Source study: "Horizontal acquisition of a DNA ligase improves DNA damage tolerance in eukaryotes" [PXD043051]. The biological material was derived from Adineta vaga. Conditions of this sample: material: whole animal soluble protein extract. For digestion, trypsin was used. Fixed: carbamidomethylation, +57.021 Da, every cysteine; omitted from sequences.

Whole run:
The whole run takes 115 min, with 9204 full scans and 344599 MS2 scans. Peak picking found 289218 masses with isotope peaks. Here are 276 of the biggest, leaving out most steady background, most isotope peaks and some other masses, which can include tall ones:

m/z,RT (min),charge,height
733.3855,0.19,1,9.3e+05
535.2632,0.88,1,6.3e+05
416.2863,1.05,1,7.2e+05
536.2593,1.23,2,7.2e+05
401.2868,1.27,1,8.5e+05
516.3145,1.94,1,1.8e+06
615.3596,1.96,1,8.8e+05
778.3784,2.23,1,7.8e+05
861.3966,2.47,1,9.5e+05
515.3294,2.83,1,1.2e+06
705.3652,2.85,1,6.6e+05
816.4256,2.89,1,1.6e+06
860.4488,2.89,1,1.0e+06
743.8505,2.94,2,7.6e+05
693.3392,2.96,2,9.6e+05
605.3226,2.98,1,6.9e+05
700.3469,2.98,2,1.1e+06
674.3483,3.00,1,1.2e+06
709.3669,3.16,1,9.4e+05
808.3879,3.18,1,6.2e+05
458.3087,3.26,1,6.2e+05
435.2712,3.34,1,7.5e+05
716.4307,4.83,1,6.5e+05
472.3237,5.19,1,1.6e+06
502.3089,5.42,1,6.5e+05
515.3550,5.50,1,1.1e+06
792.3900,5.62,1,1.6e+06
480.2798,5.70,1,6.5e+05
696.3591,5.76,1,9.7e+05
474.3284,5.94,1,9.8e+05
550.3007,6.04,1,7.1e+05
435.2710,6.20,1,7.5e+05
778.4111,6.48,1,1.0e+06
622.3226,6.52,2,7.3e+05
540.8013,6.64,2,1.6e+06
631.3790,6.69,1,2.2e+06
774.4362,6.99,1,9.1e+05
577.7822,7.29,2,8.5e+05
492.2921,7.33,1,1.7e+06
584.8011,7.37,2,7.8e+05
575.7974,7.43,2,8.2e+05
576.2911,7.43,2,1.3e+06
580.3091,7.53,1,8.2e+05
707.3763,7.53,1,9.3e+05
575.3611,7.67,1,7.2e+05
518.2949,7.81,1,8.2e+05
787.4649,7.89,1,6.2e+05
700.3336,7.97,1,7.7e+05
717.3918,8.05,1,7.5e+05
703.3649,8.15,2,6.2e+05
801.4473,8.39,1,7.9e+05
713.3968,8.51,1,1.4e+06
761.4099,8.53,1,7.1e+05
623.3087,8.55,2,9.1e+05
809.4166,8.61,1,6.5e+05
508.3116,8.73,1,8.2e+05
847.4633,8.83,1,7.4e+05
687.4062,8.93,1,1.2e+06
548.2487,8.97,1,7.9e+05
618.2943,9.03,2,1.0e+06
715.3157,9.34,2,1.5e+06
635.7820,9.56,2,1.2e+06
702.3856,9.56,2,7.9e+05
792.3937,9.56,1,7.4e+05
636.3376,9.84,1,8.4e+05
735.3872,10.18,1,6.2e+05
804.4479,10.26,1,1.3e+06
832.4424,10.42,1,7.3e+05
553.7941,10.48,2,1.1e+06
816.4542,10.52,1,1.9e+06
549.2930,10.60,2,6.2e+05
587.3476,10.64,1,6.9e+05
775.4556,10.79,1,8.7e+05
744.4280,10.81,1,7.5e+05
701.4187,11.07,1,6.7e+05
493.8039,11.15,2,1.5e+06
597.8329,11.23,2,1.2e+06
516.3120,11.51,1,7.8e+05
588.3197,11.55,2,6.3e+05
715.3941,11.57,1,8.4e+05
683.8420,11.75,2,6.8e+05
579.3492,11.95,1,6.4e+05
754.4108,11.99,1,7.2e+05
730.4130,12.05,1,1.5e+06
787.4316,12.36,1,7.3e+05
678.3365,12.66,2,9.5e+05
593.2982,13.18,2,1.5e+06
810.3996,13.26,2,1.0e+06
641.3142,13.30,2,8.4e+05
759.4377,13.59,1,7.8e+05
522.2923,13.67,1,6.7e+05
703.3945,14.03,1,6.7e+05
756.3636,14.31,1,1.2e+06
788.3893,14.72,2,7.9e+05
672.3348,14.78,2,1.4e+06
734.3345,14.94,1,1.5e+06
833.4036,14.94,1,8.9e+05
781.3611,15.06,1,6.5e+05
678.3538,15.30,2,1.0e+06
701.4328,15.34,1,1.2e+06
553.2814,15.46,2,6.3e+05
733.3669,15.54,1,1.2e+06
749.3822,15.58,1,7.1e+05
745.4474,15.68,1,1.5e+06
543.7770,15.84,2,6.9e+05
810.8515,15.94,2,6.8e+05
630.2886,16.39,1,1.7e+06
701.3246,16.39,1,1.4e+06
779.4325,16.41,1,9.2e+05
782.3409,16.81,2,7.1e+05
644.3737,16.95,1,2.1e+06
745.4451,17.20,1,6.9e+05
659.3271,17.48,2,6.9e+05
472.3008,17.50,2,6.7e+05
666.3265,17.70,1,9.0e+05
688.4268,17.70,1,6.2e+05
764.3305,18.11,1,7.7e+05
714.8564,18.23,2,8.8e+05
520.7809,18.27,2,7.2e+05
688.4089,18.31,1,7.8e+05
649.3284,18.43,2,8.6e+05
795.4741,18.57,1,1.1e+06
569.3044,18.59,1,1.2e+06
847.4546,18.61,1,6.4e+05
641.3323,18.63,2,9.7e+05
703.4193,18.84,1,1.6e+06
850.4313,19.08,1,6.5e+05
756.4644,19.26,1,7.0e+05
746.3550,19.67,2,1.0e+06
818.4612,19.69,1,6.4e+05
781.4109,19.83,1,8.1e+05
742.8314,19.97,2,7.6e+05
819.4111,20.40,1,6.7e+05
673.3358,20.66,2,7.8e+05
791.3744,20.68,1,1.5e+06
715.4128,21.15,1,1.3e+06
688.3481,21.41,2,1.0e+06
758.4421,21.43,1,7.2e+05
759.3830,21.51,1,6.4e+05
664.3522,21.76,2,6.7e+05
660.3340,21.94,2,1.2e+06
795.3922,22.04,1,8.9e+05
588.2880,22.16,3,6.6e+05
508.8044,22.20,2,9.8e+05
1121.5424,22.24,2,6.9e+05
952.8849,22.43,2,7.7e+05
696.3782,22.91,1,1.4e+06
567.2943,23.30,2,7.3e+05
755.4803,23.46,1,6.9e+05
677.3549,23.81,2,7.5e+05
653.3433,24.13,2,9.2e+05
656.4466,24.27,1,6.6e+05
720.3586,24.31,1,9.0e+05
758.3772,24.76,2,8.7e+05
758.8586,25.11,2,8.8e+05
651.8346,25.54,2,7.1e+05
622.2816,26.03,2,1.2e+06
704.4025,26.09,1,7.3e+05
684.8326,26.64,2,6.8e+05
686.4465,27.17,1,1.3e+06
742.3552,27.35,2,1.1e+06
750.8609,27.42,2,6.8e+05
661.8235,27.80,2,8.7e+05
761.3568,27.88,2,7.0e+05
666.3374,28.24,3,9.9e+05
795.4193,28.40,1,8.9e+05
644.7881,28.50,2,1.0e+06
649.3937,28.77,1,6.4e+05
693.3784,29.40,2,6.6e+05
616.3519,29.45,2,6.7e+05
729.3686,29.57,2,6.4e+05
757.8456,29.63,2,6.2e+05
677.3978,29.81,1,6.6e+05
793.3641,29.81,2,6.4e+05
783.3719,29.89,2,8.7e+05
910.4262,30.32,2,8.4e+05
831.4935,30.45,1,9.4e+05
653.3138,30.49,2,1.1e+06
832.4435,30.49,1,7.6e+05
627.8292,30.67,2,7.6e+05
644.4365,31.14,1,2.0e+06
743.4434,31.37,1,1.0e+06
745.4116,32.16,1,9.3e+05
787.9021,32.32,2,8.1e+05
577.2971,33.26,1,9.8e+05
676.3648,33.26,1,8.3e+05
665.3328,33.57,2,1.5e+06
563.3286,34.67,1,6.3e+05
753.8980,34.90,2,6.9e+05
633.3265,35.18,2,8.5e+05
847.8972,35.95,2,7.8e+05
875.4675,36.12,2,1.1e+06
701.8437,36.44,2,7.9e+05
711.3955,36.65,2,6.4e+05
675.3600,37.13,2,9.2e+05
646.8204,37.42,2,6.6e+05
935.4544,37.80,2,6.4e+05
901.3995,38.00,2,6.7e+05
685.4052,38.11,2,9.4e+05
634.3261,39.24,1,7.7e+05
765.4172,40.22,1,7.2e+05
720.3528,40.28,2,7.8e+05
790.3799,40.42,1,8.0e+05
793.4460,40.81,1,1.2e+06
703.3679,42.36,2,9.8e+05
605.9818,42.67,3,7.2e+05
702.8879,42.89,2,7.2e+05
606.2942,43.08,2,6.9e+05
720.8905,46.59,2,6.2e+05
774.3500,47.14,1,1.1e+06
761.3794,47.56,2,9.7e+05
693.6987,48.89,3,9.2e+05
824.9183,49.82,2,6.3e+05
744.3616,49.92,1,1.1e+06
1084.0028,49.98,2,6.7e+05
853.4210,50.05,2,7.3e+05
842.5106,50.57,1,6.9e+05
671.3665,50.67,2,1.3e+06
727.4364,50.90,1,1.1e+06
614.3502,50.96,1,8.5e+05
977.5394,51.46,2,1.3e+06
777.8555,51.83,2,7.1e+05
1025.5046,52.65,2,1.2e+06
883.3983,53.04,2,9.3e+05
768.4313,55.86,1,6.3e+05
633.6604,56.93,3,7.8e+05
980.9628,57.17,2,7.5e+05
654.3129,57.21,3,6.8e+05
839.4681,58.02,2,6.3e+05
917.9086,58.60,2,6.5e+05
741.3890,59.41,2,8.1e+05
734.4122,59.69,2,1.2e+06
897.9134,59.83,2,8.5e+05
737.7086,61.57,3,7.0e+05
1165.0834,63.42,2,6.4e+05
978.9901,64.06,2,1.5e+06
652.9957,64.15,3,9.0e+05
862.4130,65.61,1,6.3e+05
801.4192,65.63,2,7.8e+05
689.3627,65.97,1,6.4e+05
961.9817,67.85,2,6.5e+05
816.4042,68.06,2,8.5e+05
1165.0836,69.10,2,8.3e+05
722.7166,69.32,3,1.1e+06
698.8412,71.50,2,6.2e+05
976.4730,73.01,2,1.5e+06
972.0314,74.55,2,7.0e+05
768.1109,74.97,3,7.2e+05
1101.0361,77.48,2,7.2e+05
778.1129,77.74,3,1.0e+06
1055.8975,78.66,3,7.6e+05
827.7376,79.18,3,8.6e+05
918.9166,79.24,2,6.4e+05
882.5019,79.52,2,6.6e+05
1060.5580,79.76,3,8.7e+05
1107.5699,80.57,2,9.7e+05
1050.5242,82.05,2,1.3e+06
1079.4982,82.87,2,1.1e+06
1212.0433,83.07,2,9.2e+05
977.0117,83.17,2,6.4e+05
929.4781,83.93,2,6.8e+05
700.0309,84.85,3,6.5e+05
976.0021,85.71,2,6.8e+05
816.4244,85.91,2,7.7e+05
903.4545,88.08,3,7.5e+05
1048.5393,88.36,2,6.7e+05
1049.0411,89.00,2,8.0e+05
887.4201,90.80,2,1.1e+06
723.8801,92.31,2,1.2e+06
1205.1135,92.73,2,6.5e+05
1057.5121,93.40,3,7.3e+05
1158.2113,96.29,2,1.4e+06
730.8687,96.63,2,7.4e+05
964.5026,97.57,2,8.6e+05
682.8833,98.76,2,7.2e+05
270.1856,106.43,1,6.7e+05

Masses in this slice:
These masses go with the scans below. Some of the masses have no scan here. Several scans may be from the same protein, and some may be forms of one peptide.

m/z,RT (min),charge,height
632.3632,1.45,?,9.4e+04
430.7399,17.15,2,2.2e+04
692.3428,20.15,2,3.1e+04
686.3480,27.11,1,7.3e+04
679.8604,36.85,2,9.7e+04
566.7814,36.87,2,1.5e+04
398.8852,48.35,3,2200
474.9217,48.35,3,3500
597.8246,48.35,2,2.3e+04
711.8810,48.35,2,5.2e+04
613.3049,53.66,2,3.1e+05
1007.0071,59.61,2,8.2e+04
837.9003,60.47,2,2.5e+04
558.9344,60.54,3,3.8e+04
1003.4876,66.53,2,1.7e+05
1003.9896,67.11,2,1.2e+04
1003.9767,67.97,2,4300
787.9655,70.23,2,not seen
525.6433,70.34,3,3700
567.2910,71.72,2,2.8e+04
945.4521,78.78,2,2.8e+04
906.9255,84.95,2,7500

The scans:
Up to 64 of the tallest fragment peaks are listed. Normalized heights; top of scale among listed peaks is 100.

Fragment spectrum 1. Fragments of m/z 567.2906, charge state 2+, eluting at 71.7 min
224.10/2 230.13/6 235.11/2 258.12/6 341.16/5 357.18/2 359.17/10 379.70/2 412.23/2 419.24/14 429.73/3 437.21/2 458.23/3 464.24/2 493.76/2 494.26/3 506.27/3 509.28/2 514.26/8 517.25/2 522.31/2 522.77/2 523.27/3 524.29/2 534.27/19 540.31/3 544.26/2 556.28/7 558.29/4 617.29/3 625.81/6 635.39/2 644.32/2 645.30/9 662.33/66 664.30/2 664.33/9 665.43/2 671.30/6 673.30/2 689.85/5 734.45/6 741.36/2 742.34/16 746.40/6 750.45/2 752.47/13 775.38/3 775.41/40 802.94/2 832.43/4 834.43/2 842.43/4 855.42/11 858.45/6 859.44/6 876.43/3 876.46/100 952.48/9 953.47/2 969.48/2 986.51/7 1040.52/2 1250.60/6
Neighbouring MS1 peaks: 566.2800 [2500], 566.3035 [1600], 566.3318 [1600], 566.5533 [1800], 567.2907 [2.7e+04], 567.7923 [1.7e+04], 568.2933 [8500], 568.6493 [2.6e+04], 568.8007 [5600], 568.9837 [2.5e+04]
Interpreted peaks:
m/z 419.24: y3
m/z 534.27: y4
m/z 662.33: y5
m/z 775.41: y6
m/z 876.46: y7
m/z 258.12: b2
m/z 359.17: b3
m/z 517.25: y4-17
m/z 644.32: y5-18
m/z 645.30: y5-17
m/z 379.70: y6-17^2
m/z 858.45: y7-18
m/z 859.44: y7-17
m/z 429.73: y7-18^2
m/z 522.77: y8-18^2
m/z 523.27: y8-17^2
m/z 341.16: b3-18
m/z 230.13: a2
m/z 558.29: p-18^2
m/z 357.18: IQD internal
m/z 458.23: TIQD internal
Candidate sequences:
  AWTIQDMLR [0.99]
Source protein: Ubiquitin-fold modifier-conjugating enzyme 1 (XAT740_LOCUS57918, A0A816FXL8, Adineta ricciae)

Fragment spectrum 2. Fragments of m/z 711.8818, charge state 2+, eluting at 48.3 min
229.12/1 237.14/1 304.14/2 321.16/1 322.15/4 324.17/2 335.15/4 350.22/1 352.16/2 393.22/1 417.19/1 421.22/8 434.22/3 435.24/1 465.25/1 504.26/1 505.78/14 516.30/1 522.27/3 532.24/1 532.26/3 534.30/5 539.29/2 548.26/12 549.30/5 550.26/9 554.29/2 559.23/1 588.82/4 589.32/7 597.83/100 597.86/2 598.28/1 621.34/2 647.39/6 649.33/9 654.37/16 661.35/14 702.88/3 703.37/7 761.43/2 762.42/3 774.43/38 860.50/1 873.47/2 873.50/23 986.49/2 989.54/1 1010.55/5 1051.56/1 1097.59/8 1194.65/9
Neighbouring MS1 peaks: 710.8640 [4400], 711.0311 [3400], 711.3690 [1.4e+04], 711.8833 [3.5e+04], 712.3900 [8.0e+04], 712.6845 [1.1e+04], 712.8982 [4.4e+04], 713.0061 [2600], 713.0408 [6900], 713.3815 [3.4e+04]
Interpreted peaks:
m/z 335.15: y2
m/z 434.22: y3
m/z 548.26: y4
m/z 661.35: y5
m/z 774.43: y6
m/z 873.50: y7
m/z 1010.55: y8
m/z 505.78: y8^2
m/z 1097.59: y9
m/z 549.30: y9^2
m/z 1194.65: y10
m/z 597.83: y10^2
m/z 654.37: y11^2
m/z 229.12: b2
m/z 550.26: b5
m/z 649.33: b6
m/z 762.42: b7
m/z 989.54: b9
m/z 417.19: y3-17
m/z 588.82: y10-18^2
m/z 532.26: b5-18
m/z 522.27: a5
m/z 621.34: a6
m/z 702.88: p-18^2
m/z 703.37: p-17^2
m/z 237.14: HV internal
m/z 304.14: PSH-18 internal
m/z 322.15: PSH internal
m/z 324.17: SHV internal
m/z 350.22: HVL internal
m/z 421.22: PSHV internal
m/z 435.24: IPSH internal
m/z 534.30: PSHVL internal
m/z 647.39: PSHVLI internal
Candidate sequences:
  DIPSHVLINVCR [0.99]
Source protein: Elongin-C (EDS130_LOCUS1523, A0A813NM28, Adineta ricciae)

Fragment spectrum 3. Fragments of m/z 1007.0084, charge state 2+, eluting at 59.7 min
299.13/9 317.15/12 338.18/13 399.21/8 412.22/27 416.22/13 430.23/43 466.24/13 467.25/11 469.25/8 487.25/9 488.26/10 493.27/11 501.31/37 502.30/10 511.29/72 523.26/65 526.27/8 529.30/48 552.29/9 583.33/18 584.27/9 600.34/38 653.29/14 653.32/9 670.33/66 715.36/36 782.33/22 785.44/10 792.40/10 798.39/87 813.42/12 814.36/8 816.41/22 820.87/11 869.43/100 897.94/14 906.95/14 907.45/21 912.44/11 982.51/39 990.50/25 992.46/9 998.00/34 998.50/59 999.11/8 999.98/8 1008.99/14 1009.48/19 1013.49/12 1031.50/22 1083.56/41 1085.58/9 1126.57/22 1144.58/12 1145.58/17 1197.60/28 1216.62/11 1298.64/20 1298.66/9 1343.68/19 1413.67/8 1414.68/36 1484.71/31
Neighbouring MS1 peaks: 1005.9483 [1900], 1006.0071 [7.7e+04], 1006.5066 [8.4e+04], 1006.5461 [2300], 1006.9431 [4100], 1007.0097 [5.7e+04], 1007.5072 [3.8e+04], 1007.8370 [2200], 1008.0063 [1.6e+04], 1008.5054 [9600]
Interpreted peaks: no ion series assigned
Candidate sequences: no reliable match

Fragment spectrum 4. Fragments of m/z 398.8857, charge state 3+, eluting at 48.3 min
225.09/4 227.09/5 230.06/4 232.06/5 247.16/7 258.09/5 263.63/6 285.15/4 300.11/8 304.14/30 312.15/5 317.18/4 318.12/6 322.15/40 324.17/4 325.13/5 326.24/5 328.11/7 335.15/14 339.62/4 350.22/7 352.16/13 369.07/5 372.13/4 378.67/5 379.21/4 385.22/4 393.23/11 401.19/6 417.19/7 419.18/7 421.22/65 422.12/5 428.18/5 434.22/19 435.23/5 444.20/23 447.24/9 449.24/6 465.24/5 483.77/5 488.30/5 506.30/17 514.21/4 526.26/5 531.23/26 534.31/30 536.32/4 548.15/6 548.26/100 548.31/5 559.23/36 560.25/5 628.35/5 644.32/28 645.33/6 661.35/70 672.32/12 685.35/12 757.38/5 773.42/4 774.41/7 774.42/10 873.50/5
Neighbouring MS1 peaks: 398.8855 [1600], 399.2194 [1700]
Compared with scan 2, this peptide measures about 228.11 Da lighter. The two peak together, so the shorter may have broken off the longer in the ion source. Recurring here: that scan's y2, y3, y4, y5, y6 and y7. Moved by the same mass: that scan's b5 to 322.15 (b3 here), b6 to 421.22 (b4 here), b7 to 534.31 (b5 here).
Interpreted peaks:
m/z 335.15: y2
m/z 434.22: y3
m/z 548.26: y4
m/z 661.35: y5
m/z 774.42: y6
m/z 873.50: y7
m/z 322.15: b3
m/z 421.22: b4
m/z 534.31: b5
m/z 318.12: y2-17
m/z 417.19: y3-17
m/z 531.23: y4-17
m/z 644.32: y5-17
m/z 304.14: b3-18
m/z 324.17: SHV internal
m/z 326.24: VLI internal
m/z 350.22: HVL internal
Candidate sequences:
  PSHVLINVCR [0.99]
Source protein: Elongin-C (EDS130_LOCUS1523, A0A813NM28, Adineta ricciae)

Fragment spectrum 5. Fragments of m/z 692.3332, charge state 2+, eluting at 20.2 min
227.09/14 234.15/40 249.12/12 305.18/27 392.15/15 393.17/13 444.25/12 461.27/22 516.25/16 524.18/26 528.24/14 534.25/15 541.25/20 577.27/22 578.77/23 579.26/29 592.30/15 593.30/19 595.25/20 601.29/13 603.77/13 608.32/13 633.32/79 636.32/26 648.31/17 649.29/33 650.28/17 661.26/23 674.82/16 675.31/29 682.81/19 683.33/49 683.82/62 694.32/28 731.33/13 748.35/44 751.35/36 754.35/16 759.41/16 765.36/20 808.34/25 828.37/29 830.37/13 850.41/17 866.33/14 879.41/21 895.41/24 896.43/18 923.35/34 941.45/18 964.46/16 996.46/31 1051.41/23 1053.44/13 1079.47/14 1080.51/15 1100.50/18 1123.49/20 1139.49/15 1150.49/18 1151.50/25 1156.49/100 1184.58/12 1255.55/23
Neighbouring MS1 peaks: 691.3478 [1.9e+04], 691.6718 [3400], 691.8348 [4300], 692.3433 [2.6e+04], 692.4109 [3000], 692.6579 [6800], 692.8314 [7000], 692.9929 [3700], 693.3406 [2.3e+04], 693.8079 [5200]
Interpreted peaks:
m/z 234.15: y2
m/z 305.18: y3
m/z 534.25: y5
m/z 633.32: y6
m/z 748.35: y7
m/z 895.41: y8
m/z 996.46: y9
m/z 1156.49: y10
m/z 1255.55: y11
m/z 636.32: b5
m/z 751.35: b6
m/z 850.41: b7
m/z 964.46: b8
m/z 1079.47: b9
m/z 516.25: y5-18
m/z 731.33: y7-17
m/z 1139.49: y10-17
m/z 608.32: a5
m/z 683.33: p-18^2
m/z 683.82: p-17^2
m/z 249.12: TF internal
m/z 524.18: CTFD internal
Candidate sequences:
  KVCTFDVNDASK [0.99]
Source protein: Ubiquitin-fold modifier-conjugating enzyme 1 (XAT740_LOCUS57918, A0A816FXL8, Adineta ricciae)

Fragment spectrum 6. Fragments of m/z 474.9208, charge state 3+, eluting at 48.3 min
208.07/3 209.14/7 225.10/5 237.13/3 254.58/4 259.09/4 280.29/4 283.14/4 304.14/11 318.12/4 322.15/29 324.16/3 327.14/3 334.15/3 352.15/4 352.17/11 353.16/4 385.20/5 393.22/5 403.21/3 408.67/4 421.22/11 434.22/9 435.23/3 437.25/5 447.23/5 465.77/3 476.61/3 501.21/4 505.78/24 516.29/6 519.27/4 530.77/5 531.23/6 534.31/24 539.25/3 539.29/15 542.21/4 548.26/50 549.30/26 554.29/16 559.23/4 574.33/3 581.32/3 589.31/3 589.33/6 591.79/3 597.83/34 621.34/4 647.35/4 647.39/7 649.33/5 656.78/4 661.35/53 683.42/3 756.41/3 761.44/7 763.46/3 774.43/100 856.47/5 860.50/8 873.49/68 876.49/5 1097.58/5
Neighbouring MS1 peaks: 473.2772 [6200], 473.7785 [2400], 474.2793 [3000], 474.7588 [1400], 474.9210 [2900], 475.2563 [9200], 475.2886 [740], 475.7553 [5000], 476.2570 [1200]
The same neutral mass as scan 2, at another charge and at about the same time. Recurring here: that scan's y4, y5, y6, y7, y8^2, y9, y9^2 and y10^2.
Interpreted peaks:
m/z 434.22: y3
m/z 548.26: y4
m/z 661.35: y5
m/z 774.43: y6
m/z 873.49: y7
m/z 437.25: y7^2
m/z 505.78: y8^2
m/z 1097.58: y9
m/z 549.30: y9^2
m/z 597.83: y10^2
m/z 649.33: b6
m/z 318.12: y2-17
m/z 531.23: y4-17
m/z 856.47: y7-17
m/z 589.31: y10-17^2
m/z 621.34: a6
m/z 209.14: HV-28 internal
m/z 237.13: HV internal
m/z 304.14: PSH-18 internal
m/z 322.15: PSH internal
m/z 324.16: SHV internal
m/z 421.22: PSHV internal
m/z 534.31: PSHVL internal
m/z 647.39: PSHVLI internal
Candidate sequences:
  DIPSHVLINVCR [0.99]
Source protein: Elongin-C (EDS130_LOCUS1523, A0A813NM28, Adineta ricciae)

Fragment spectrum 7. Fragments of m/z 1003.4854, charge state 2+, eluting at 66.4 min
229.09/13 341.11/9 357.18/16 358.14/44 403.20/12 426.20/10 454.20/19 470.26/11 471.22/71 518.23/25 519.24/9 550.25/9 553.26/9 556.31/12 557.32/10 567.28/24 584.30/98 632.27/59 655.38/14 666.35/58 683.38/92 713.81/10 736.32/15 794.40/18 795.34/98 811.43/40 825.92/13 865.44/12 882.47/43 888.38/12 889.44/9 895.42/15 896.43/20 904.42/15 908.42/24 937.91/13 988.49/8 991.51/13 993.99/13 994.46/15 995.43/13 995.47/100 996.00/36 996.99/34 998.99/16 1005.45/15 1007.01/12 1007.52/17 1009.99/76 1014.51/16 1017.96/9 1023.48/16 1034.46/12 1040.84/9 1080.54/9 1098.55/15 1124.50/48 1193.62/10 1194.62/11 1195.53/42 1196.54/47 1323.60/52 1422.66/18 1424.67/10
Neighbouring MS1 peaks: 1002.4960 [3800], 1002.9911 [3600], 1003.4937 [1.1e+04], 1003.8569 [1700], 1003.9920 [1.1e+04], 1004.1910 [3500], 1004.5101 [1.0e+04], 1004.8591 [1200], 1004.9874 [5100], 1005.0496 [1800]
Interpreted peaks:
m/z 995.47: y8
m/z 1124.50: y9
m/z 1195.53: y10
m/z 1323.60: y11
m/z 1422.66: y12
m/z 889.44: y15^2
m/z 229.09: b2
m/z 358.14: b3
m/z 471.22: b4
m/z 584.30: b5
m/z 683.38: b6
m/z 811.43: b7
m/z 882.47: b8
m/z 341.11: b3-17
m/z 454.20: b4-17
m/z 567.28: b5-17
m/z 666.35: b6-17
m/z 794.40: b7-17
m/z 865.44: b8-17
m/z 556.31: a5
m/z 655.38: a6
m/z 357.18: NEL internal
m/z 470.26: NELI internal
m/z 1196.54: y10 isotope
Candidate sequences:
  NNELIVQAENVYNDNTR [0.99]
Source protein: SHSP domain-containing protein (EDS130_LOCUS12953, A0A814DUE7, Adineta ricciae)

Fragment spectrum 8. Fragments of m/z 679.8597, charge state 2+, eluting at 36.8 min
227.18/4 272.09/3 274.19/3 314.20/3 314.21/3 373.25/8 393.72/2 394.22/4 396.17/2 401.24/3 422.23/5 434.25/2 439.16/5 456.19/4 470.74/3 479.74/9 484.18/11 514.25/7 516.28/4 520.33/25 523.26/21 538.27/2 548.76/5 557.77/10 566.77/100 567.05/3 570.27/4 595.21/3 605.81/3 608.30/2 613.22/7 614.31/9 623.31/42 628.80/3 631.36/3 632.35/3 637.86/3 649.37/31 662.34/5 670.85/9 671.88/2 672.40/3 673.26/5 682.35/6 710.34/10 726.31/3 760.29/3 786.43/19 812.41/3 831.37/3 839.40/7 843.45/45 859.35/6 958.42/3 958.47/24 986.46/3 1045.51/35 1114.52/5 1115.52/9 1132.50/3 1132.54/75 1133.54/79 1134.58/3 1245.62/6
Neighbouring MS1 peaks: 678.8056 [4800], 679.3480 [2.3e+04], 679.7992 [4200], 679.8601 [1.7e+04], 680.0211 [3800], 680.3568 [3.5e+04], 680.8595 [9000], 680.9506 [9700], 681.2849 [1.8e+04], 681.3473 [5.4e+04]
Interpreted peaks:
m/z 274.19: y2
m/z 373.25: y3
m/z 520.33: y4
m/z 649.37: y5
m/z 786.43: y6
m/z 393.72: y6^2
m/z 843.45: y7
m/z 422.23: y7^2
m/z 958.47: y8
m/z 479.74: y8^2
m/z 1045.51: y9
m/z 523.26: y9^2
m/z 1132.54: y10
m/z 566.77: y10^2
m/z 1245.62: y11
m/z 623.31: y11^2
m/z 227.18: b2
m/z 314.21: b3
m/z 401.24: b4
m/z 710.34: b7
m/z 839.40: b8
m/z 986.46: b9
m/z 631.36: y5-18
m/z 632.35: y5-17
m/z 470.74: y8-18^2
m/z 514.25: y9-18^2
m/z 1114.52: y10-18
m/z 1115.52: y10-17
m/z 557.77: y10-18^2
m/z 614.31: y11-18^2
m/z 682.35: a7
m/z 670.85: p-18^2
m/z 439.16: DGHE internal
m/z 1133.54: y10 isotope
Candidate sequences:
  LISSDGHEFVVR [0.99]
Source protein: Elongin-C (EDS130_LOCUS1523, A0A813NM28, Adineta ricciae)

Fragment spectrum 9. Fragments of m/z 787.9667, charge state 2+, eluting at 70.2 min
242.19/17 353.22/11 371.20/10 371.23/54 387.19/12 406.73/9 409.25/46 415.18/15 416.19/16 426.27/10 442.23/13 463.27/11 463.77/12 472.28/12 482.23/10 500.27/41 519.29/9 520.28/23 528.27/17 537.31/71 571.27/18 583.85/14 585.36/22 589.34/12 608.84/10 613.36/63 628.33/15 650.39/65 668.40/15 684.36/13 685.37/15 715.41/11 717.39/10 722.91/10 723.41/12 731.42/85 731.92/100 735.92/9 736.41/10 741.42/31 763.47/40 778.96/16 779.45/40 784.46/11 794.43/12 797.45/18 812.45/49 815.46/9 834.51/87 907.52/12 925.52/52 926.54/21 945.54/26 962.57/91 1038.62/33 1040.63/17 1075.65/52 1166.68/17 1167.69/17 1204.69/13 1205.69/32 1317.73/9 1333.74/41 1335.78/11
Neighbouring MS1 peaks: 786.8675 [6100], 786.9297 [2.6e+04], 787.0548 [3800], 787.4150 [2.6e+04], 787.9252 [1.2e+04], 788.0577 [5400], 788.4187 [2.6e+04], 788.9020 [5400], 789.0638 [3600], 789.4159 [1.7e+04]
Interpreted peaks:
m/z 409.25: y3
m/z 537.31: y4
m/z 650.39: y5
m/z 763.47: y6
m/z 834.51: y7
m/z 962.57: y8
m/z 1075.65: y9
m/z 1204.69: y10
m/z 1333.74: y11
m/z 731.42: y12^2
m/z 242.19: b2
m/z 371.23: b3
m/z 500.27: b4
m/z 613.36: b5
m/z 741.42: b6
m/z 812.45: b7
m/z 406.73: b7^2
m/z 463.27: b8^2
m/z 1038.62: b9
m/z 1166.68: b10
m/z 583.85: b10^2
m/z 519.29: y4-18
m/z 520.28: y4-17
m/z 945.54: y8-17
m/z 722.91: y12-17^2
m/z 353.22: b3-18
m/z 723.41: b6-18
m/z 794.43: b7-18
m/z 907.52: b8-18
m/z 472.28: a4
m/z 585.36: a5
m/z 778.96: p-18^2
m/z 779.45: p-17^2
m/z 387.19: KEE internal
m/z 426.27: LQAL internal
m/z 442.23: ELQA internal
m/z 463.77: b8^2 isotope
m/z 731.92: y12^2 isotope
m/z 1167.69: b10 isotope
Candidate sequences:
  LKEELQALIQYVK [0.99]
Source protein: Ubiquitin-fold modifier-conjugating enzyme 1 (XAT740_LOCUS57918, A0A816FXL8, Adineta ricciae)

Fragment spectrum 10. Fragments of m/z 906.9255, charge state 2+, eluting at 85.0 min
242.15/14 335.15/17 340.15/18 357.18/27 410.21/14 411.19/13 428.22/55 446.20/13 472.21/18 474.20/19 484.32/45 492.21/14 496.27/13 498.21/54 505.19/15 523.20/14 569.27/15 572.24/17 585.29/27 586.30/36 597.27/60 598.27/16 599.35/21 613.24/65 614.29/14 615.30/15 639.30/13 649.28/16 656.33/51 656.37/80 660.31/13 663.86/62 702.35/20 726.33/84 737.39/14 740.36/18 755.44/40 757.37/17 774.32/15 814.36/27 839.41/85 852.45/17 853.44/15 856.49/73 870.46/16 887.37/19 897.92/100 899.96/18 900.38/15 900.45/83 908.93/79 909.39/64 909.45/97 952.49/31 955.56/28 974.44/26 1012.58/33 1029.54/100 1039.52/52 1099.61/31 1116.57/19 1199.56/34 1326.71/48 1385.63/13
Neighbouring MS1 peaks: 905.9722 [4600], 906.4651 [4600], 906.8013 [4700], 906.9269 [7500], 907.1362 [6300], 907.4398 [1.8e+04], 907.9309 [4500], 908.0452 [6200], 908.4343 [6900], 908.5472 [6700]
Interpreted peaks:
m/z 335.15: y2
m/z 498.21: y3
m/z 613.24: y4
m/z 726.33: y5
m/z 839.41: y6
m/z 952.49: y7
m/z 1039.52: y8
m/z 1199.56: y9
m/z 1385.63: y10
m/z 242.15: b2
m/z 357.18: b3
m/z 428.22: b4
m/z 614.29: b5
m/z 774.32: b6
m/z 974.44: b8
m/z 340.15: b3-17
m/z 410.21: b4-18
m/z 411.19: b4-17
m/z 597.27: b5-17
m/z 586.30: a5
m/z 897.92: p-18^2
Candidate sequences:
  QLDAWCSLILDYCR [0.99]
Source protein: Ubiquitin-fold modifier-conjugating enzyme 1 (XAT740_LOCUS57918, A0A816FXL8, Adineta ricciae)
Likely interfering peptide: LENDLATIQVYEETSGVTVGDPVLR/3 at m/z 906.80, with b4 472.21, y4 484.32, b5 585.29, y5 599.35, b6 656.33, y6 656.37, y7 755.44, b7 757.37, y8 856.49, b8 870.46, y9 955.56, y10 1012.58, y11 1099.61

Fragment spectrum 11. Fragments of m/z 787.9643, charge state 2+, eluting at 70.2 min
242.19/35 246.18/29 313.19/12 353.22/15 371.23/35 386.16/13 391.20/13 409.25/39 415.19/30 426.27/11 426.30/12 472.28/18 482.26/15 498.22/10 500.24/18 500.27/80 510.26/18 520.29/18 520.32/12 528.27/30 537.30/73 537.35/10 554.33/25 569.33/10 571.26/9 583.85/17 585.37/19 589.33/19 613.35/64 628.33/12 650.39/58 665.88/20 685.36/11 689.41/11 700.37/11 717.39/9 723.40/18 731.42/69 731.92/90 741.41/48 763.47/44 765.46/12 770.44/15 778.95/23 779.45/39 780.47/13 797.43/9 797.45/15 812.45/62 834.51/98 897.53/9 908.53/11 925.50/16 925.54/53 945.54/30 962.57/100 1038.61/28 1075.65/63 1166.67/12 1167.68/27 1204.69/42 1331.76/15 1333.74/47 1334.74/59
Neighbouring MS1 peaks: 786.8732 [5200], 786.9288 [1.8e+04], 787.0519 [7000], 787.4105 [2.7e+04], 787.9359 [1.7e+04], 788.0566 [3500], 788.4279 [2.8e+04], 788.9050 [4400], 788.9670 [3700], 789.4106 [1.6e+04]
Same precursor as scan 9 and at about the same time. The peaks in common include scan 9's y5, y6, y7, y8, y9, y10, y11 and y12^2.
Interpreted peaks:
m/z 246.18: y2
m/z 409.25: y3
m/z 537.30: y4
m/z 650.39: y5
m/z 763.47: y6
m/z 834.51: y7
m/z 962.57: y8
m/z 1075.65: y9
m/z 1204.69: y10
m/z 1333.74: y11
m/z 731.42: y12^2
m/z 242.19: b2
m/z 371.23: b3
m/z 500.27: b4
m/z 613.35: b5
m/z 741.41: b6
m/z 812.45: b7
m/z 925.54: b8
m/z 1038.61: b9
m/z 1166.67: b10
m/z 583.85: b10^2
m/z 945.54: y8-17
m/z 353.22: b3-18
m/z 482.26: b4-18
m/z 723.40: b6-18
m/z 472.28: a4
m/z 778.95: p-18^2
m/z 779.45: p-17^2
m/z 426.27: LQAL internal
m/z 731.92: y12^2 isotope
m/z 1334.74: y11 isotope
Candidate sequences:
  LKEELQALIQYVK [0.99]
Source protein: Ubiquitin-fold modifier-conjugating enzyme 1 (XAT740_LOCUS57918, A0A816FXL8, Adineta ricciae)

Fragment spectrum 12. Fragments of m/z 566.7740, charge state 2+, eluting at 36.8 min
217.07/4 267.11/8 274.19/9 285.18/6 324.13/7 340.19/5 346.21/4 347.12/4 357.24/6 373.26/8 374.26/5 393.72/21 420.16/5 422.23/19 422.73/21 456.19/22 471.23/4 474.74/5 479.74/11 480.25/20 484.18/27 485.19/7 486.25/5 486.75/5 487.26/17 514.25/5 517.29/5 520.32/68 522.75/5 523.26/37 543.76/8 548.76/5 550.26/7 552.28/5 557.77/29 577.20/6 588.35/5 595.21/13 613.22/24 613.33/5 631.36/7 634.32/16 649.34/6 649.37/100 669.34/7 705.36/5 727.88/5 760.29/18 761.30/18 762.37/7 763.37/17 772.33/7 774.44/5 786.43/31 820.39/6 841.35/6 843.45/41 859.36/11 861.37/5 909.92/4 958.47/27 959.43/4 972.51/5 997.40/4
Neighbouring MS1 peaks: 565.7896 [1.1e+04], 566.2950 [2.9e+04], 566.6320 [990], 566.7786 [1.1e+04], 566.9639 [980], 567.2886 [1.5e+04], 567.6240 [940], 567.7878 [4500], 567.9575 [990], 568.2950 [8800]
Compared with scan 8, this peptide measures about 226.17 Da lighter. Recurring here: that scan's y5, y6, y6^2, y7, y7^2, y8, y8^2 and y9^2. Moved by the same mass: scan 8's b7 to 484.18 (b5 here), b8 to 613.22 (b6 here), b9 to 760.29 (b7 here).
Interpreted peaks:
m/z 274.19: y2
m/z 373.26: y3
m/z 520.32: y4
m/z 649.37: y5
m/z 786.43: y6
m/z 393.72: y6^2
m/z 843.45: y7
m/z 422.23: y7^2
m/z 958.47: y8
m/z 479.74: y8^2
m/z 523.26: y9^2
m/z 347.12: b4
m/z 484.18: b5
m/z 613.22: b6
m/z 760.29: b7
m/z 859.36: b8
m/z 631.36: y5-18
m/z 471.23: y8-17^2
m/z 514.25: y9-18^2
m/z 595.21: b6-18
m/z 841.35: b8-18
m/z 456.19: a5
m/z 557.77: p-18^2
m/z 267.11: HE internal
m/z 324.13: GHE internal
m/z 346.21: FVV internal
Candidate sequences:
  SSDGHEFVVR [0.99]
Source protein: Elongin-C (EDS130_LOCUS1523, A0A813NM28, Adineta ricciae)

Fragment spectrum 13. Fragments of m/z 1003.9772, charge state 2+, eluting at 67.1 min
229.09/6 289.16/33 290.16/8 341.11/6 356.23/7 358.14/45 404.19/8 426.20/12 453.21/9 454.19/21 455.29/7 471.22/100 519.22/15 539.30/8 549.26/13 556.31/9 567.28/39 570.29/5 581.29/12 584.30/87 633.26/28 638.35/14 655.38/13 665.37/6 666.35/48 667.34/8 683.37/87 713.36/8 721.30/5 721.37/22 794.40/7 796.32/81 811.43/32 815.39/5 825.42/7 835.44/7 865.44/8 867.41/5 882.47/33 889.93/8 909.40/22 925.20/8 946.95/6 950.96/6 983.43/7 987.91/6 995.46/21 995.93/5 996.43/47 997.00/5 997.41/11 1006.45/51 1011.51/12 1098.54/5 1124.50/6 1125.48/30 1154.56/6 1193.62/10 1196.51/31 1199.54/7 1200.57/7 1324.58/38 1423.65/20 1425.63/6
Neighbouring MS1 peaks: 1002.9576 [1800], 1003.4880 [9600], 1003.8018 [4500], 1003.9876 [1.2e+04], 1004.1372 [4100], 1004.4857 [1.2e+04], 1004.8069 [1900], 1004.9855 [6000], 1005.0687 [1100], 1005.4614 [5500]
Relative to scan 7, this peptide measures about 0.98 Da heavier. The peaks in common include scan 7's b2, b3, b4, b5, b6, b7 and b8. Shifted by that mass: that scan's y8 to 996.43, y9 to 1125.48, y10 to 1196.51, y11 to 1324.58, y12 to 1423.65.
Interpreted peaks:
m/z 996.43: y8
m/z 1125.48: y9
m/z 1196.51: y10
m/z 1324.58: y11
m/z 1423.65: y12
m/z 889.93: y15^2
m/z 946.95: y16^2
m/z 229.09: b2
m/z 358.14: b3
m/z 471.22: b4
m/z 584.30: b5
m/z 683.37: b6
m/z 811.43: b7
m/z 882.47: b8
m/z 1011.51: b9
m/z 341.11: b3-17
m/z 453.21: b4-18
m/z 454.19: b4-17
m/z 567.28: b5-17
m/z 666.35: b6-17
m/z 794.40: b7-17
m/z 865.44: b8-17
m/z 556.31: a5
m/z 655.38: a6
m/z 995.46: p-17^2
m/z 455.29: ELIV internal
Candidate sequences:
  NNELIVQAENVYN[+0.9840]DNTR [0.50]
  NNELIVQAEN[+0.9840]VYNDNTR [0.25]
  NNELIVQAENVYNDN[+0.9840]TR [0.10]
These differ only in where the modification sits.
Source protein: SHSP domain-containing protein (EDS130_LOCUS12953, A0A814DUE7, Adineta ricciae)

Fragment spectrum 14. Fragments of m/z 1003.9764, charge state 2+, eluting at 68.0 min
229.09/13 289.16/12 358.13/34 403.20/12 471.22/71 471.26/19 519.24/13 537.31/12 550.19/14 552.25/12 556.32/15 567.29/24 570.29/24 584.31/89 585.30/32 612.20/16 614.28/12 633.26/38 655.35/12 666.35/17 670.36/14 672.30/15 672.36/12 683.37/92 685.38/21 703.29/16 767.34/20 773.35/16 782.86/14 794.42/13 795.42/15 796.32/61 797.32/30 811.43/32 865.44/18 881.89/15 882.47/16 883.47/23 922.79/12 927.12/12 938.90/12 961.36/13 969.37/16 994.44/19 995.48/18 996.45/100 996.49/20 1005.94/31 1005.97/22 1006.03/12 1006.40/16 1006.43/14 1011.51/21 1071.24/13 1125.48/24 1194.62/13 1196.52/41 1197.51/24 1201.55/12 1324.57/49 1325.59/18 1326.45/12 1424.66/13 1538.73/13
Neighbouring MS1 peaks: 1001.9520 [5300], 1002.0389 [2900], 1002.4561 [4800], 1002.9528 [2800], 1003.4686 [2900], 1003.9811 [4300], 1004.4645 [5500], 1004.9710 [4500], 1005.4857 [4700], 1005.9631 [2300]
Interpreted peaks:
m/z 996.45: y8
m/z 1125.48: y9
m/z 1196.52: y10
m/z 1324.57: y11
m/z 229.09: b2
m/z 358.13: b3
m/z 471.22: b4
m/z 584.31: b5
m/z 683.37: b6
m/z 811.43: b7
m/z 882.47: b8
m/z 1011.51: b9
m/z 567.29: b5-17
m/z 666.35: b6-17
m/z 794.42: b7-17
m/z 865.44: b8-17
m/z 995.48: p-17^2
Candidate sequences:
  NNELIVQAENVYN[+0.9840]DNTR [0.45]
  NNELIVQAEN[+0.9840]VYNDNTR [0.25]
  NNELIVQAENVYNDN[+0.9840]TR [0.10]
  NNELIVQAENVYNDNTR[+0.9840] [0.10]
These differ only in where the modification sits.
Source protein: SHSP domain-containing protein (EDS130_LOCUS12953, A0A814DUE7, Adineta ricciae)

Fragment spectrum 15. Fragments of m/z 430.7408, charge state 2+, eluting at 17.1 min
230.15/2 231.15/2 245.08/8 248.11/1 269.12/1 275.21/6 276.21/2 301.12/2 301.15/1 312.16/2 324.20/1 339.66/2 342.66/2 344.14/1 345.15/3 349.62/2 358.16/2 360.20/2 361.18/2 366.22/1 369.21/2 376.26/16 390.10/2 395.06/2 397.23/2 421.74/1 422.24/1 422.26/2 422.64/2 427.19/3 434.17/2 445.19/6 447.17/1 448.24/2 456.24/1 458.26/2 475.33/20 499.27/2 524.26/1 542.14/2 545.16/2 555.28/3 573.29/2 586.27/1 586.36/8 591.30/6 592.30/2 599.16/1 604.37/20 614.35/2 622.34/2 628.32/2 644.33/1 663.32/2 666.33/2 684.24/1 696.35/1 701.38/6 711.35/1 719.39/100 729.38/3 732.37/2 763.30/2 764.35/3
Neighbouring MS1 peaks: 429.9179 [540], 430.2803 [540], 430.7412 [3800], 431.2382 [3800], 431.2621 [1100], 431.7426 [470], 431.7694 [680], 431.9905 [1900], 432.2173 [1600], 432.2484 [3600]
Interpreted peaks:
m/z 275.21: y2
m/z 376.26: y3
m/z 475.33: y4
m/z 604.37: y5
m/z 719.39: y6
m/z 360.20: y6^2
m/z 586.27: b5
m/z 586.36: y5-18
m/z 701.38: y6-18
m/z 696.35: b6-18
m/z 358.16: a3
m/z 421.74: p-18^2
m/z 245.08: DE internal
m/z 445.19: DEVT internal
m/z 458.26: EVTK internal
m/z 422.24: p-18^2 isotope
Candidate sequences:
  [+42.0106]-VDEVTKK [0.99]
Source protein: Ubiquitin-fold modifier-conjugating enzyme 1 (XAT740_LOCUS57918, A0A816FXL8, Adineta ricciae)

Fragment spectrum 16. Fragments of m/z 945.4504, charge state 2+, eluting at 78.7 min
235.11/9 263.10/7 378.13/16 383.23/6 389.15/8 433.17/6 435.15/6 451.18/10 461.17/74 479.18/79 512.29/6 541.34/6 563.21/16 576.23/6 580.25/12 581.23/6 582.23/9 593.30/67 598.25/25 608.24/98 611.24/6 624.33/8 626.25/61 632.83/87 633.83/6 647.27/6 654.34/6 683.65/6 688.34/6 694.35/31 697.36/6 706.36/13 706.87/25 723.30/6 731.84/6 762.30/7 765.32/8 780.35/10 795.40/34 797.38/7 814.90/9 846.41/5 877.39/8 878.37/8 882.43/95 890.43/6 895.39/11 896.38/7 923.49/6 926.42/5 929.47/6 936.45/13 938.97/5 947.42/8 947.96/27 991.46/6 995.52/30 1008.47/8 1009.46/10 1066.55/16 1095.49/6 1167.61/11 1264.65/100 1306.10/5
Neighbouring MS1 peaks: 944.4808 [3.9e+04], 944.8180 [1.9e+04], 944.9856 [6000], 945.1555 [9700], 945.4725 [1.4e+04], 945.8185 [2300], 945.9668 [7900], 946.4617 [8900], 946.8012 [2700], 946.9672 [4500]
Interpreted peaks:
m/z 593.30: y5
m/z 694.35: y6
m/z 795.40: y7
m/z 882.43: y8
m/z 995.52: y9
m/z 1066.55: y10
m/z 1167.61: y11
m/z 1264.65: y12
m/z 632.83: y12^2
m/z 706.36: y13^2
m/z 263.10: b2
m/z 378.13: b3
m/z 479.18: b4
m/z 626.25: b5
m/z 723.30: b6
m/z 895.39: b8
m/z 1008.47: b9
m/z 1095.49: b10
m/z 697.36: y13-18^2
m/z 461.17: b4-18
m/z 608.24: b5-18
m/z 235.11: a2
m/z 451.18: a4
m/z 598.25: a5
m/z 936.45: p-18^2
m/z 383.23: PTAL internal
Candidate sequences:
  DFDTFPTALSTTPSSFR [0.99]
Source protein: SHSP domain-containing protein (EDS130_LOCUS12953, A0A814DUE7, Adineta ricciae)

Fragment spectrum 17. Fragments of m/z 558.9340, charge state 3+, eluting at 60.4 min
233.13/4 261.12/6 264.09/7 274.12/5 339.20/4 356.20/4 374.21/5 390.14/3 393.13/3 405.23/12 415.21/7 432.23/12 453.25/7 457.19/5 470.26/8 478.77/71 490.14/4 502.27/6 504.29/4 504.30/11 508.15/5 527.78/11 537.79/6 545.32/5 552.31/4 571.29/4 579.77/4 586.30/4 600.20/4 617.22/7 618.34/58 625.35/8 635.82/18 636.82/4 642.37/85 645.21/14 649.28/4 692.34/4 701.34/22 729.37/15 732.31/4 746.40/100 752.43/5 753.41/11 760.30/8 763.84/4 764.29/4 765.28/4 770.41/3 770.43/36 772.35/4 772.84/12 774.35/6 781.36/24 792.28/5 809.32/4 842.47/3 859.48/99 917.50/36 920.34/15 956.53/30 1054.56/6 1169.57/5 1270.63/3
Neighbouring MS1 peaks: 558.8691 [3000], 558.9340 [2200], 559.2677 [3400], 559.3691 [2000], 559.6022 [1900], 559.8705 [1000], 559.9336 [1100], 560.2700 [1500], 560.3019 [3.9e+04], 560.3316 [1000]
Interpreted peaks:
m/z 432.23: y3
m/z 545.32: y4
m/z 642.37: y5
m/z 770.43: y6
m/z 917.50: y7
m/z 1054.56: y8
m/z 527.78: y8^2
m/z 1169.57: y9
m/z 1270.63: y10
m/z 635.82: y10^2
m/z 701.34: y11^2
m/z 781.36: y12^2
m/z 274.12: b2
m/z 415.21: y3-17
m/z 625.35: y5-17
m/z 692.34: y11-18^2
m/z 772.35: y12-18^2
m/z 772.84: y12-17^2
m/z 339.20: QPL internal
m/z 393.13: CMT internal
m/z 508.15: CMTD internal
Candidate sequences:
  ICMTDHFQPLWAR [0.99]
Source protein: Ubiquitin-fold modifier-conjugating enzyme 1 (XAT740_LOCUS57918, A0A816FXL8, Adineta ricciae)

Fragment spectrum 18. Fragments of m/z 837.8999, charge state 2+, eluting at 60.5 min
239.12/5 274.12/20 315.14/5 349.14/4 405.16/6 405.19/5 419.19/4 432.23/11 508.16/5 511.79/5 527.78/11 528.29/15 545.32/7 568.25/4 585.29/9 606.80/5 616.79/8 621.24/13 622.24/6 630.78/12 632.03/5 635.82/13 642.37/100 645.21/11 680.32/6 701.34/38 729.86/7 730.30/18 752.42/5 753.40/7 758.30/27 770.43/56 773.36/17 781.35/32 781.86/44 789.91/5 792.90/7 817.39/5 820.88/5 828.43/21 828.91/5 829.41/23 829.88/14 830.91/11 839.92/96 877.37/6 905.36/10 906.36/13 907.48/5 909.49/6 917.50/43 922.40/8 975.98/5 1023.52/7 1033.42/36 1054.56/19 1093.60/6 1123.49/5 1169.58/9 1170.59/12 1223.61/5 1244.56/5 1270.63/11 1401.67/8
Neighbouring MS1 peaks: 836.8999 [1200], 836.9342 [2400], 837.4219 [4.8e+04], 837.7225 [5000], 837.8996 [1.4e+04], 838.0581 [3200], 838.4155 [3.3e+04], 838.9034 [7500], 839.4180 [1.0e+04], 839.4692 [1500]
Same neutral mass as scan 17, in a different charge state and at about the same time. Recurring here: that scan's y7, y8, y8^2, y9, y10, y10^2, y11^2 and y12^2.
Interpreted peaks:
m/z 432.23: y3
m/z 545.32: y4
m/z 642.37: y5
m/z 770.43: y6
m/z 917.50: y7
m/z 1054.56: y8
m/z 527.78: y8^2
m/z 1169.58: y9
m/z 585.29: y9^2
m/z 1270.63: y10
m/z 635.82: y10^2
m/z 1401.67: y11
m/z 701.34: y11^2
m/z 781.35: y12^2
m/z 274.12: b2
m/z 405.16: b3
m/z 621.24: b5
m/z 758.30: b6
m/z 905.36: b7
m/z 1033.42: b8
m/z 528.29: y4-17
m/z 753.40: y6-17
m/z 730.30: a6
m/z 877.37: a7
m/z 828.91: p-18^2
m/z 781.86: y12^2 isotope
m/z 1170.59: y9 isotope
Candidate sequences:
  ICMTDHFQPLWAR [0.99]
Source protein: Ubiquitin-fold modifier-conjugating enzyme 1 (XAT740_LOCUS57918, A0A816FXL8, Adineta ricciae)

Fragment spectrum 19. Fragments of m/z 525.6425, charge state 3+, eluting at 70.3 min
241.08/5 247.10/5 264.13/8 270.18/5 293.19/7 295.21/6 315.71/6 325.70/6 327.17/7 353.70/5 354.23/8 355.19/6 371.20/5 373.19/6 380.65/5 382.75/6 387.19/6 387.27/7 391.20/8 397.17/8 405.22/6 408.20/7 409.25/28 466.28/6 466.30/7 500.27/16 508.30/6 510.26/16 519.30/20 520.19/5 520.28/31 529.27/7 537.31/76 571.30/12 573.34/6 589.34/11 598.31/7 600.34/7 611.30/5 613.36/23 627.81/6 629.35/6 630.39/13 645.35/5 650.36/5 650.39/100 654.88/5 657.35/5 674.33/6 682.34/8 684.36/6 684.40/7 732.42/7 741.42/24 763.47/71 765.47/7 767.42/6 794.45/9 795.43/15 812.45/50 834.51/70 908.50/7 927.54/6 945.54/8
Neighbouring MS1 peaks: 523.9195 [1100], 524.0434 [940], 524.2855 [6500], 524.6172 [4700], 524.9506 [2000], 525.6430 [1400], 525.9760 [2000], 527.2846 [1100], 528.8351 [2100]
The same neutral mass as scan 11, in a different charge state and at about the same time. Shared peaks include that scan's b5, b6, b7, y3, y4, y5, y6 and y7.
Interpreted peaks:
m/z 409.25: y3
m/z 537.31: y4
m/z 650.39: y5
m/z 325.70: y5^2
m/z 763.47: y6
m/z 834.51: y7
m/z 500.27: b4
m/z 613.36: b5
m/z 741.42: b6
m/z 812.45: b7
m/z 519.30: y4-18
m/z 520.28: y4-17
m/z 945.54: y8-17
m/z 794.45: b7-18
m/z 795.43: b7-17
m/z 908.50: b8-17
m/z 387.19: KEE internal
m/z 391.20: QYV internal
m/z 405.22: IQY internal
Candidate sequences:
  LKEELQALIQYVK [0.99]
Source protein: Ubiquitin-fold modifier-conjugating enzyme 1 (XAT740_LOCUS57918, A0A816FXL8, Adineta ricciae)

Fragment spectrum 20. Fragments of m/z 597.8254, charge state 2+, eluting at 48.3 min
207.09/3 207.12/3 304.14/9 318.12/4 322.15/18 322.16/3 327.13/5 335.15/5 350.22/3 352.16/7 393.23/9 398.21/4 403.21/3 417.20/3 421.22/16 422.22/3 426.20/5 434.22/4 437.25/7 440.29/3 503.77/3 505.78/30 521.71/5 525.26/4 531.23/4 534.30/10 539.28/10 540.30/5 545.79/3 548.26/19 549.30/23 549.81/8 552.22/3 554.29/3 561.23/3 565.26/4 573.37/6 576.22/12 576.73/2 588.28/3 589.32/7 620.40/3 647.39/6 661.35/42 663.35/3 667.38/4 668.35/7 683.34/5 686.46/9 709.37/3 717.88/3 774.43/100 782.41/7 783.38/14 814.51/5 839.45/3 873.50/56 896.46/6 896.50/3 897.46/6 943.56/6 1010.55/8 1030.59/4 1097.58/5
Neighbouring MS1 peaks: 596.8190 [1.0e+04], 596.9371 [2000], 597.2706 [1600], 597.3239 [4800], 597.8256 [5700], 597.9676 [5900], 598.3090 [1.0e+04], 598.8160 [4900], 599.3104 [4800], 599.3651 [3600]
Same neutral mass as scan 4, at another charge and at about the same time. Shared peaks include scan 4's b4, b5, y2, y3, y4, y5, y6 and y7.
Interpreted peaks:
m/z 335.15: y2
m/z 434.22: y3
m/z 548.26: y4
m/z 661.35: y5
m/z 774.43: y6
m/z 873.50: y7
m/z 437.25: y7^2
m/z 1010.55: y8
m/z 505.78: y8^2
m/z 1097.58: y9
m/z 549.30: y9^2
m/z 322.15: b3
m/z 421.22: b4
m/z 534.30: b5
m/z 647.39: b6
m/z 318.12: y2-17
m/z 417.20: y3-17
m/z 531.23: y4-17
m/z 540.30: y9-18^2
m/z 304.14: b3-18
m/z 403.21: b4-18
m/z 393.23: a4
m/z 350.22: HVL internal
Candidate sequences:
  PSHVLINVCR [0.99]
Source protein: Elongin-C (EDS130_LOCUS1523, A0A813NM28, Adineta ricciae)

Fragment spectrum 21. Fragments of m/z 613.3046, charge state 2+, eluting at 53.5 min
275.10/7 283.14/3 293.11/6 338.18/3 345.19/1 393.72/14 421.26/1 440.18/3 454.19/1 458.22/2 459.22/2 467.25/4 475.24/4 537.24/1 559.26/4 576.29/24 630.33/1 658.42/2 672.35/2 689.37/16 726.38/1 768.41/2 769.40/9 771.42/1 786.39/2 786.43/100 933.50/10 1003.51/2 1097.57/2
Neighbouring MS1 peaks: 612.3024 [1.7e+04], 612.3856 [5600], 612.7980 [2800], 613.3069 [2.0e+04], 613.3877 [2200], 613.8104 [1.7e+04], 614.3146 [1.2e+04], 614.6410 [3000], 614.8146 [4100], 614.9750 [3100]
Interpreted peaks:
m/z 338.18: y2
m/z 475.24: y3
m/z 576.29: y4
m/z 689.37: y5
m/z 345.19: y5^2
m/z 786.43: y6
m/z 393.72: y6^2
m/z 933.50: y7
m/z 467.25: y7^2
m/z 293.11: b2
m/z 440.18: b3
m/z 537.24: b4
m/z 458.22: y3-17
m/z 559.26: y4-17
m/z 672.35: y5-17
m/z 768.41: y6-18
m/z 769.40: y6-17
m/z 275.10: b2-18
Candidate sequences:
  [+42.0106]-SYFPITHYR [0.99]
Source protein: SHSP domain-containing protein (EDS130_LOCUS12953, A0A814DUE7, Adineta ricciae)

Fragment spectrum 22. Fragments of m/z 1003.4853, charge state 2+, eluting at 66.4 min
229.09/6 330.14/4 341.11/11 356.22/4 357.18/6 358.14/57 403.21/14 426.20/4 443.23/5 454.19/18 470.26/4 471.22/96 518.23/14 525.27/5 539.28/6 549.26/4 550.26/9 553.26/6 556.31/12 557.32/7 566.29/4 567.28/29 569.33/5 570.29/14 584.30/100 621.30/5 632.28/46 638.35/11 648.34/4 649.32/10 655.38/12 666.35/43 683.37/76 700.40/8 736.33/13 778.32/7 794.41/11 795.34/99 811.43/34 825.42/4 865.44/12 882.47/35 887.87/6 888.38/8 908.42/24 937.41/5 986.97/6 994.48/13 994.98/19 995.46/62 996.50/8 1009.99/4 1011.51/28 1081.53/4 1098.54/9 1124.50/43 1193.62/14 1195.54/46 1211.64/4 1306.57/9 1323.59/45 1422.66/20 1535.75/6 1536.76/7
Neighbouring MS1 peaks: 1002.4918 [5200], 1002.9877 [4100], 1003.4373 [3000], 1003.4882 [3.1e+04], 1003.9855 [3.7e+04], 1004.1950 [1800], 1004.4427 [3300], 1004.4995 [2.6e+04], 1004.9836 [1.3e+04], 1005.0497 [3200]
Same precursor as scan 7 and at about the same time. Shared peaks include scan 7's b6, b7, b8, y8, y9, y10, y11 and y12.
Interpreted peaks:
m/z 995.46: y8
m/z 1124.50: y9
m/z 1195.54: y10
m/z 1323.59: y11
m/z 1422.66: y12
m/z 1535.75: y13
m/z 229.09: b2
m/z 358.14: b3
m/z 471.22: b4
m/z 584.30: b5
m/z 683.37: b6
m/z 811.43: b7
m/z 882.47: b8
m/z 1011.51: b9
m/z 1306.57: y11-17
m/z 341.11: b3-17
m/z 454.19: b4-17
m/z 566.29: b5-18
m/z 567.28: b5-17
m/z 666.35: b6-17
m/z 794.41: b7-17
m/z 865.44: b8-17
m/z 330.14: a3
m/z 556.31: a5
m/z 655.38: a6
m/z 994.48: p-18^2
m/z 994.98: p-17^2
m/z 356.22: ELI internal
m/z 357.18: NEL internal
m/z 470.26: NELI internal
m/z 1536.76: y13 isotope
Candidate sequences:
  NNELIVQAENVYNDNTR [0.99]
Source protein: SHSP domain-containing protein (EDS130_LOCUS12953, A0A814DUE7, Adineta ricciae)

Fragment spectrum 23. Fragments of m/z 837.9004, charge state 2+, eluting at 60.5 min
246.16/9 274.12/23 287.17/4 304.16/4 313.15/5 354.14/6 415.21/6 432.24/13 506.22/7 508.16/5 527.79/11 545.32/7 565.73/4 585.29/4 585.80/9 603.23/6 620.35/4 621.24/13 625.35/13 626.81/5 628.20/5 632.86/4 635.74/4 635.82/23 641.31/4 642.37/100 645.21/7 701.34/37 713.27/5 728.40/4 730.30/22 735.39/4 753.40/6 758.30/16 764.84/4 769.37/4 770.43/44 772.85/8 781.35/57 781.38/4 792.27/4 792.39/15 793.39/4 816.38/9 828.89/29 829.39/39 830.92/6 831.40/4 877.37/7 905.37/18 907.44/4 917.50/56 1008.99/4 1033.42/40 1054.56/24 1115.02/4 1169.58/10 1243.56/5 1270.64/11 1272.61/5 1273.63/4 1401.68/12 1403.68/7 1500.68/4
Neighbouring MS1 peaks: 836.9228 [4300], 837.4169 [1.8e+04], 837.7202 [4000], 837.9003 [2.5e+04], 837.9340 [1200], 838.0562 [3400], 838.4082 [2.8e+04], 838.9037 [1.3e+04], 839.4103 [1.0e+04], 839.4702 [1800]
The same precursor as scan 18 and at about the same time. Recurring here: that scan's y8^2, y9, y9^2, y10, y10^2, y11, y11^2 and y12^2.
Interpreted peaks:
m/z 246.16: y2
m/z 432.24: y3
m/z 545.32: y4
m/z 642.37: y5
m/z 770.43: y6
m/z 917.50: y7
m/z 1054.56: y8
m/z 527.79: y8^2
m/z 1169.58: y9
m/z 585.29: y9^2
m/z 1270.64: y10
m/z 635.82: y10^2
m/z 1401.68: y11
m/z 701.34: y11^2
m/z 781.35: y12^2
m/z 274.12: b2
m/z 506.22: b4
m/z 621.24: b5
m/z 758.30: b6
m/z 905.37: b7
m/z 1033.42: b8
m/z 565.73: b9^2
m/z 1243.56: b10
m/z 1500.68: b12
m/z 415.21: y3-17
m/z 625.35: y5-17
m/z 753.40: y6-17
m/z 626.81: y10-18^2
m/z 772.85: y12-17^2
m/z 603.23: b5-18
m/z 730.30: a6
m/z 877.37: a7
m/z 828.89: p-18^2
m/z 829.39: p-17^2
m/z 354.14: TDH internal
m/z 508.16: CMTD internal
Candidate sequences:
  ICMTDHFQPLWAR [0.99]
Source protein: Ubiquitin-fold modifier-conjugating enzyme 1 (XAT740_LOCUS57918, A0A816FXL8, Adineta ricciae)

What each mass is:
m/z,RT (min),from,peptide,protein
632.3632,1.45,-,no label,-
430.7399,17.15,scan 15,[+42.0106]-VDEVTKK,Ubiquitin-fold modifier-conjugating enzyme 1 (A0A816FXL8)
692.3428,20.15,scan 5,KVCTFDVNDASK,Ubiquitin-fold modifier-conjugating enzyme 1 (A0A816FXL8)
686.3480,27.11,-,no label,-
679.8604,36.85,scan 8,LISSDGHEFVVR,Elongin-C (A0A813NM28)
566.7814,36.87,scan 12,SSDGHEFVVR,Elongin-C (A0A813NM28)
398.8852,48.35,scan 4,PSHVLINVCR,Elongin-C (A0A813NM28)
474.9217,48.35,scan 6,DIPSHVLINVCR,Elongin-C (A0A813NM28)
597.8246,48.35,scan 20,PSHVLINVCR,Elongin-C (A0A813NM28)
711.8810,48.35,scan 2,DIPSHVLINVCR,Elongin-C (A0A813NM28)
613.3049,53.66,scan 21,[+42.0106]-SYFPITHYR,SHSP domain-containing protein (A0A814DUE7)
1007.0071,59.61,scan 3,no label,-
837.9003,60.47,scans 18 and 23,ICMTDHFQPLWAR,Ubiquitin-fold modifier-conjugating enzyme 1 (A0A816FXL8)
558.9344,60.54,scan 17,ICMTDHFQPLWAR,Ubiquitin-fold modifier-conjugating enzyme 1 (A0A816FXL8)
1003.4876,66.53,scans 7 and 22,NNELIVQAENVYNDNTR,SHSP domain-containing protein (A0A814DUE7)
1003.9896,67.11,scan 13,NNELIVQAENVYN[+0.9840]DNTR (site uncertain),SHSP domain-containing protein (A0A814DUE7)
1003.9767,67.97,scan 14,NNELIVQAENVYN[+0.9840]DNTR (site uncertain),SHSP domain-containing protein (A0A814DUE7)
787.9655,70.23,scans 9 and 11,LKEELQALIQYVK,Ubiquitin-fold modifier-conjugating enzyme 1 (A0A816FXL8)
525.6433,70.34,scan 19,LKEELQALIQYVK,Ubiquitin-fold modifier-conjugating enzyme 1 (A0A816FXL8)
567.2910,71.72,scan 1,AWTIQDMLR,Ubiquitin-fold modifier-conjugating enzyme 1 (A0A816FXL8)
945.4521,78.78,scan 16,DFDTFPTALSTTPSSFR,SHSP domain-containing protein (A0A814DUE7)
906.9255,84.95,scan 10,QLDAWCSLILDYCR,Ubiquitin-fold modifier-conjugating enzyme 1 (A0A816FXL8)

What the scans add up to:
- Scans 1, 5, 9, 10, 11, 15, 17, 18, 19 and 23: 6 peptides of Ubiquitin-fold modifier-conjugating enzyme 1 (XAT740_LOCUS57918, A0A816FXL8, Adineta ricciae). These scans cover residues 31-44, 47-58, 176-182, 206-218, 243-251 and 289-301 of its 352 residues.
- Scans 2, 4, 6, 8, 12 and 20: 4 peptides of Elongin-C (EDS130_LOCUS1523, A0A813NM28, Adineta ricciae). These scans cover residues 27-38 and 71-82 of its 119 residues.
- Scans 7, 13, 14, 16, 21 and 22: 3 peptides of SHSP domain-containing protein (EDS130_LOCUS12953, A0A814DUE7, Adineta ricciae). These scans cover residues 2-10, 32-48 and 243-259 of its 310 residues.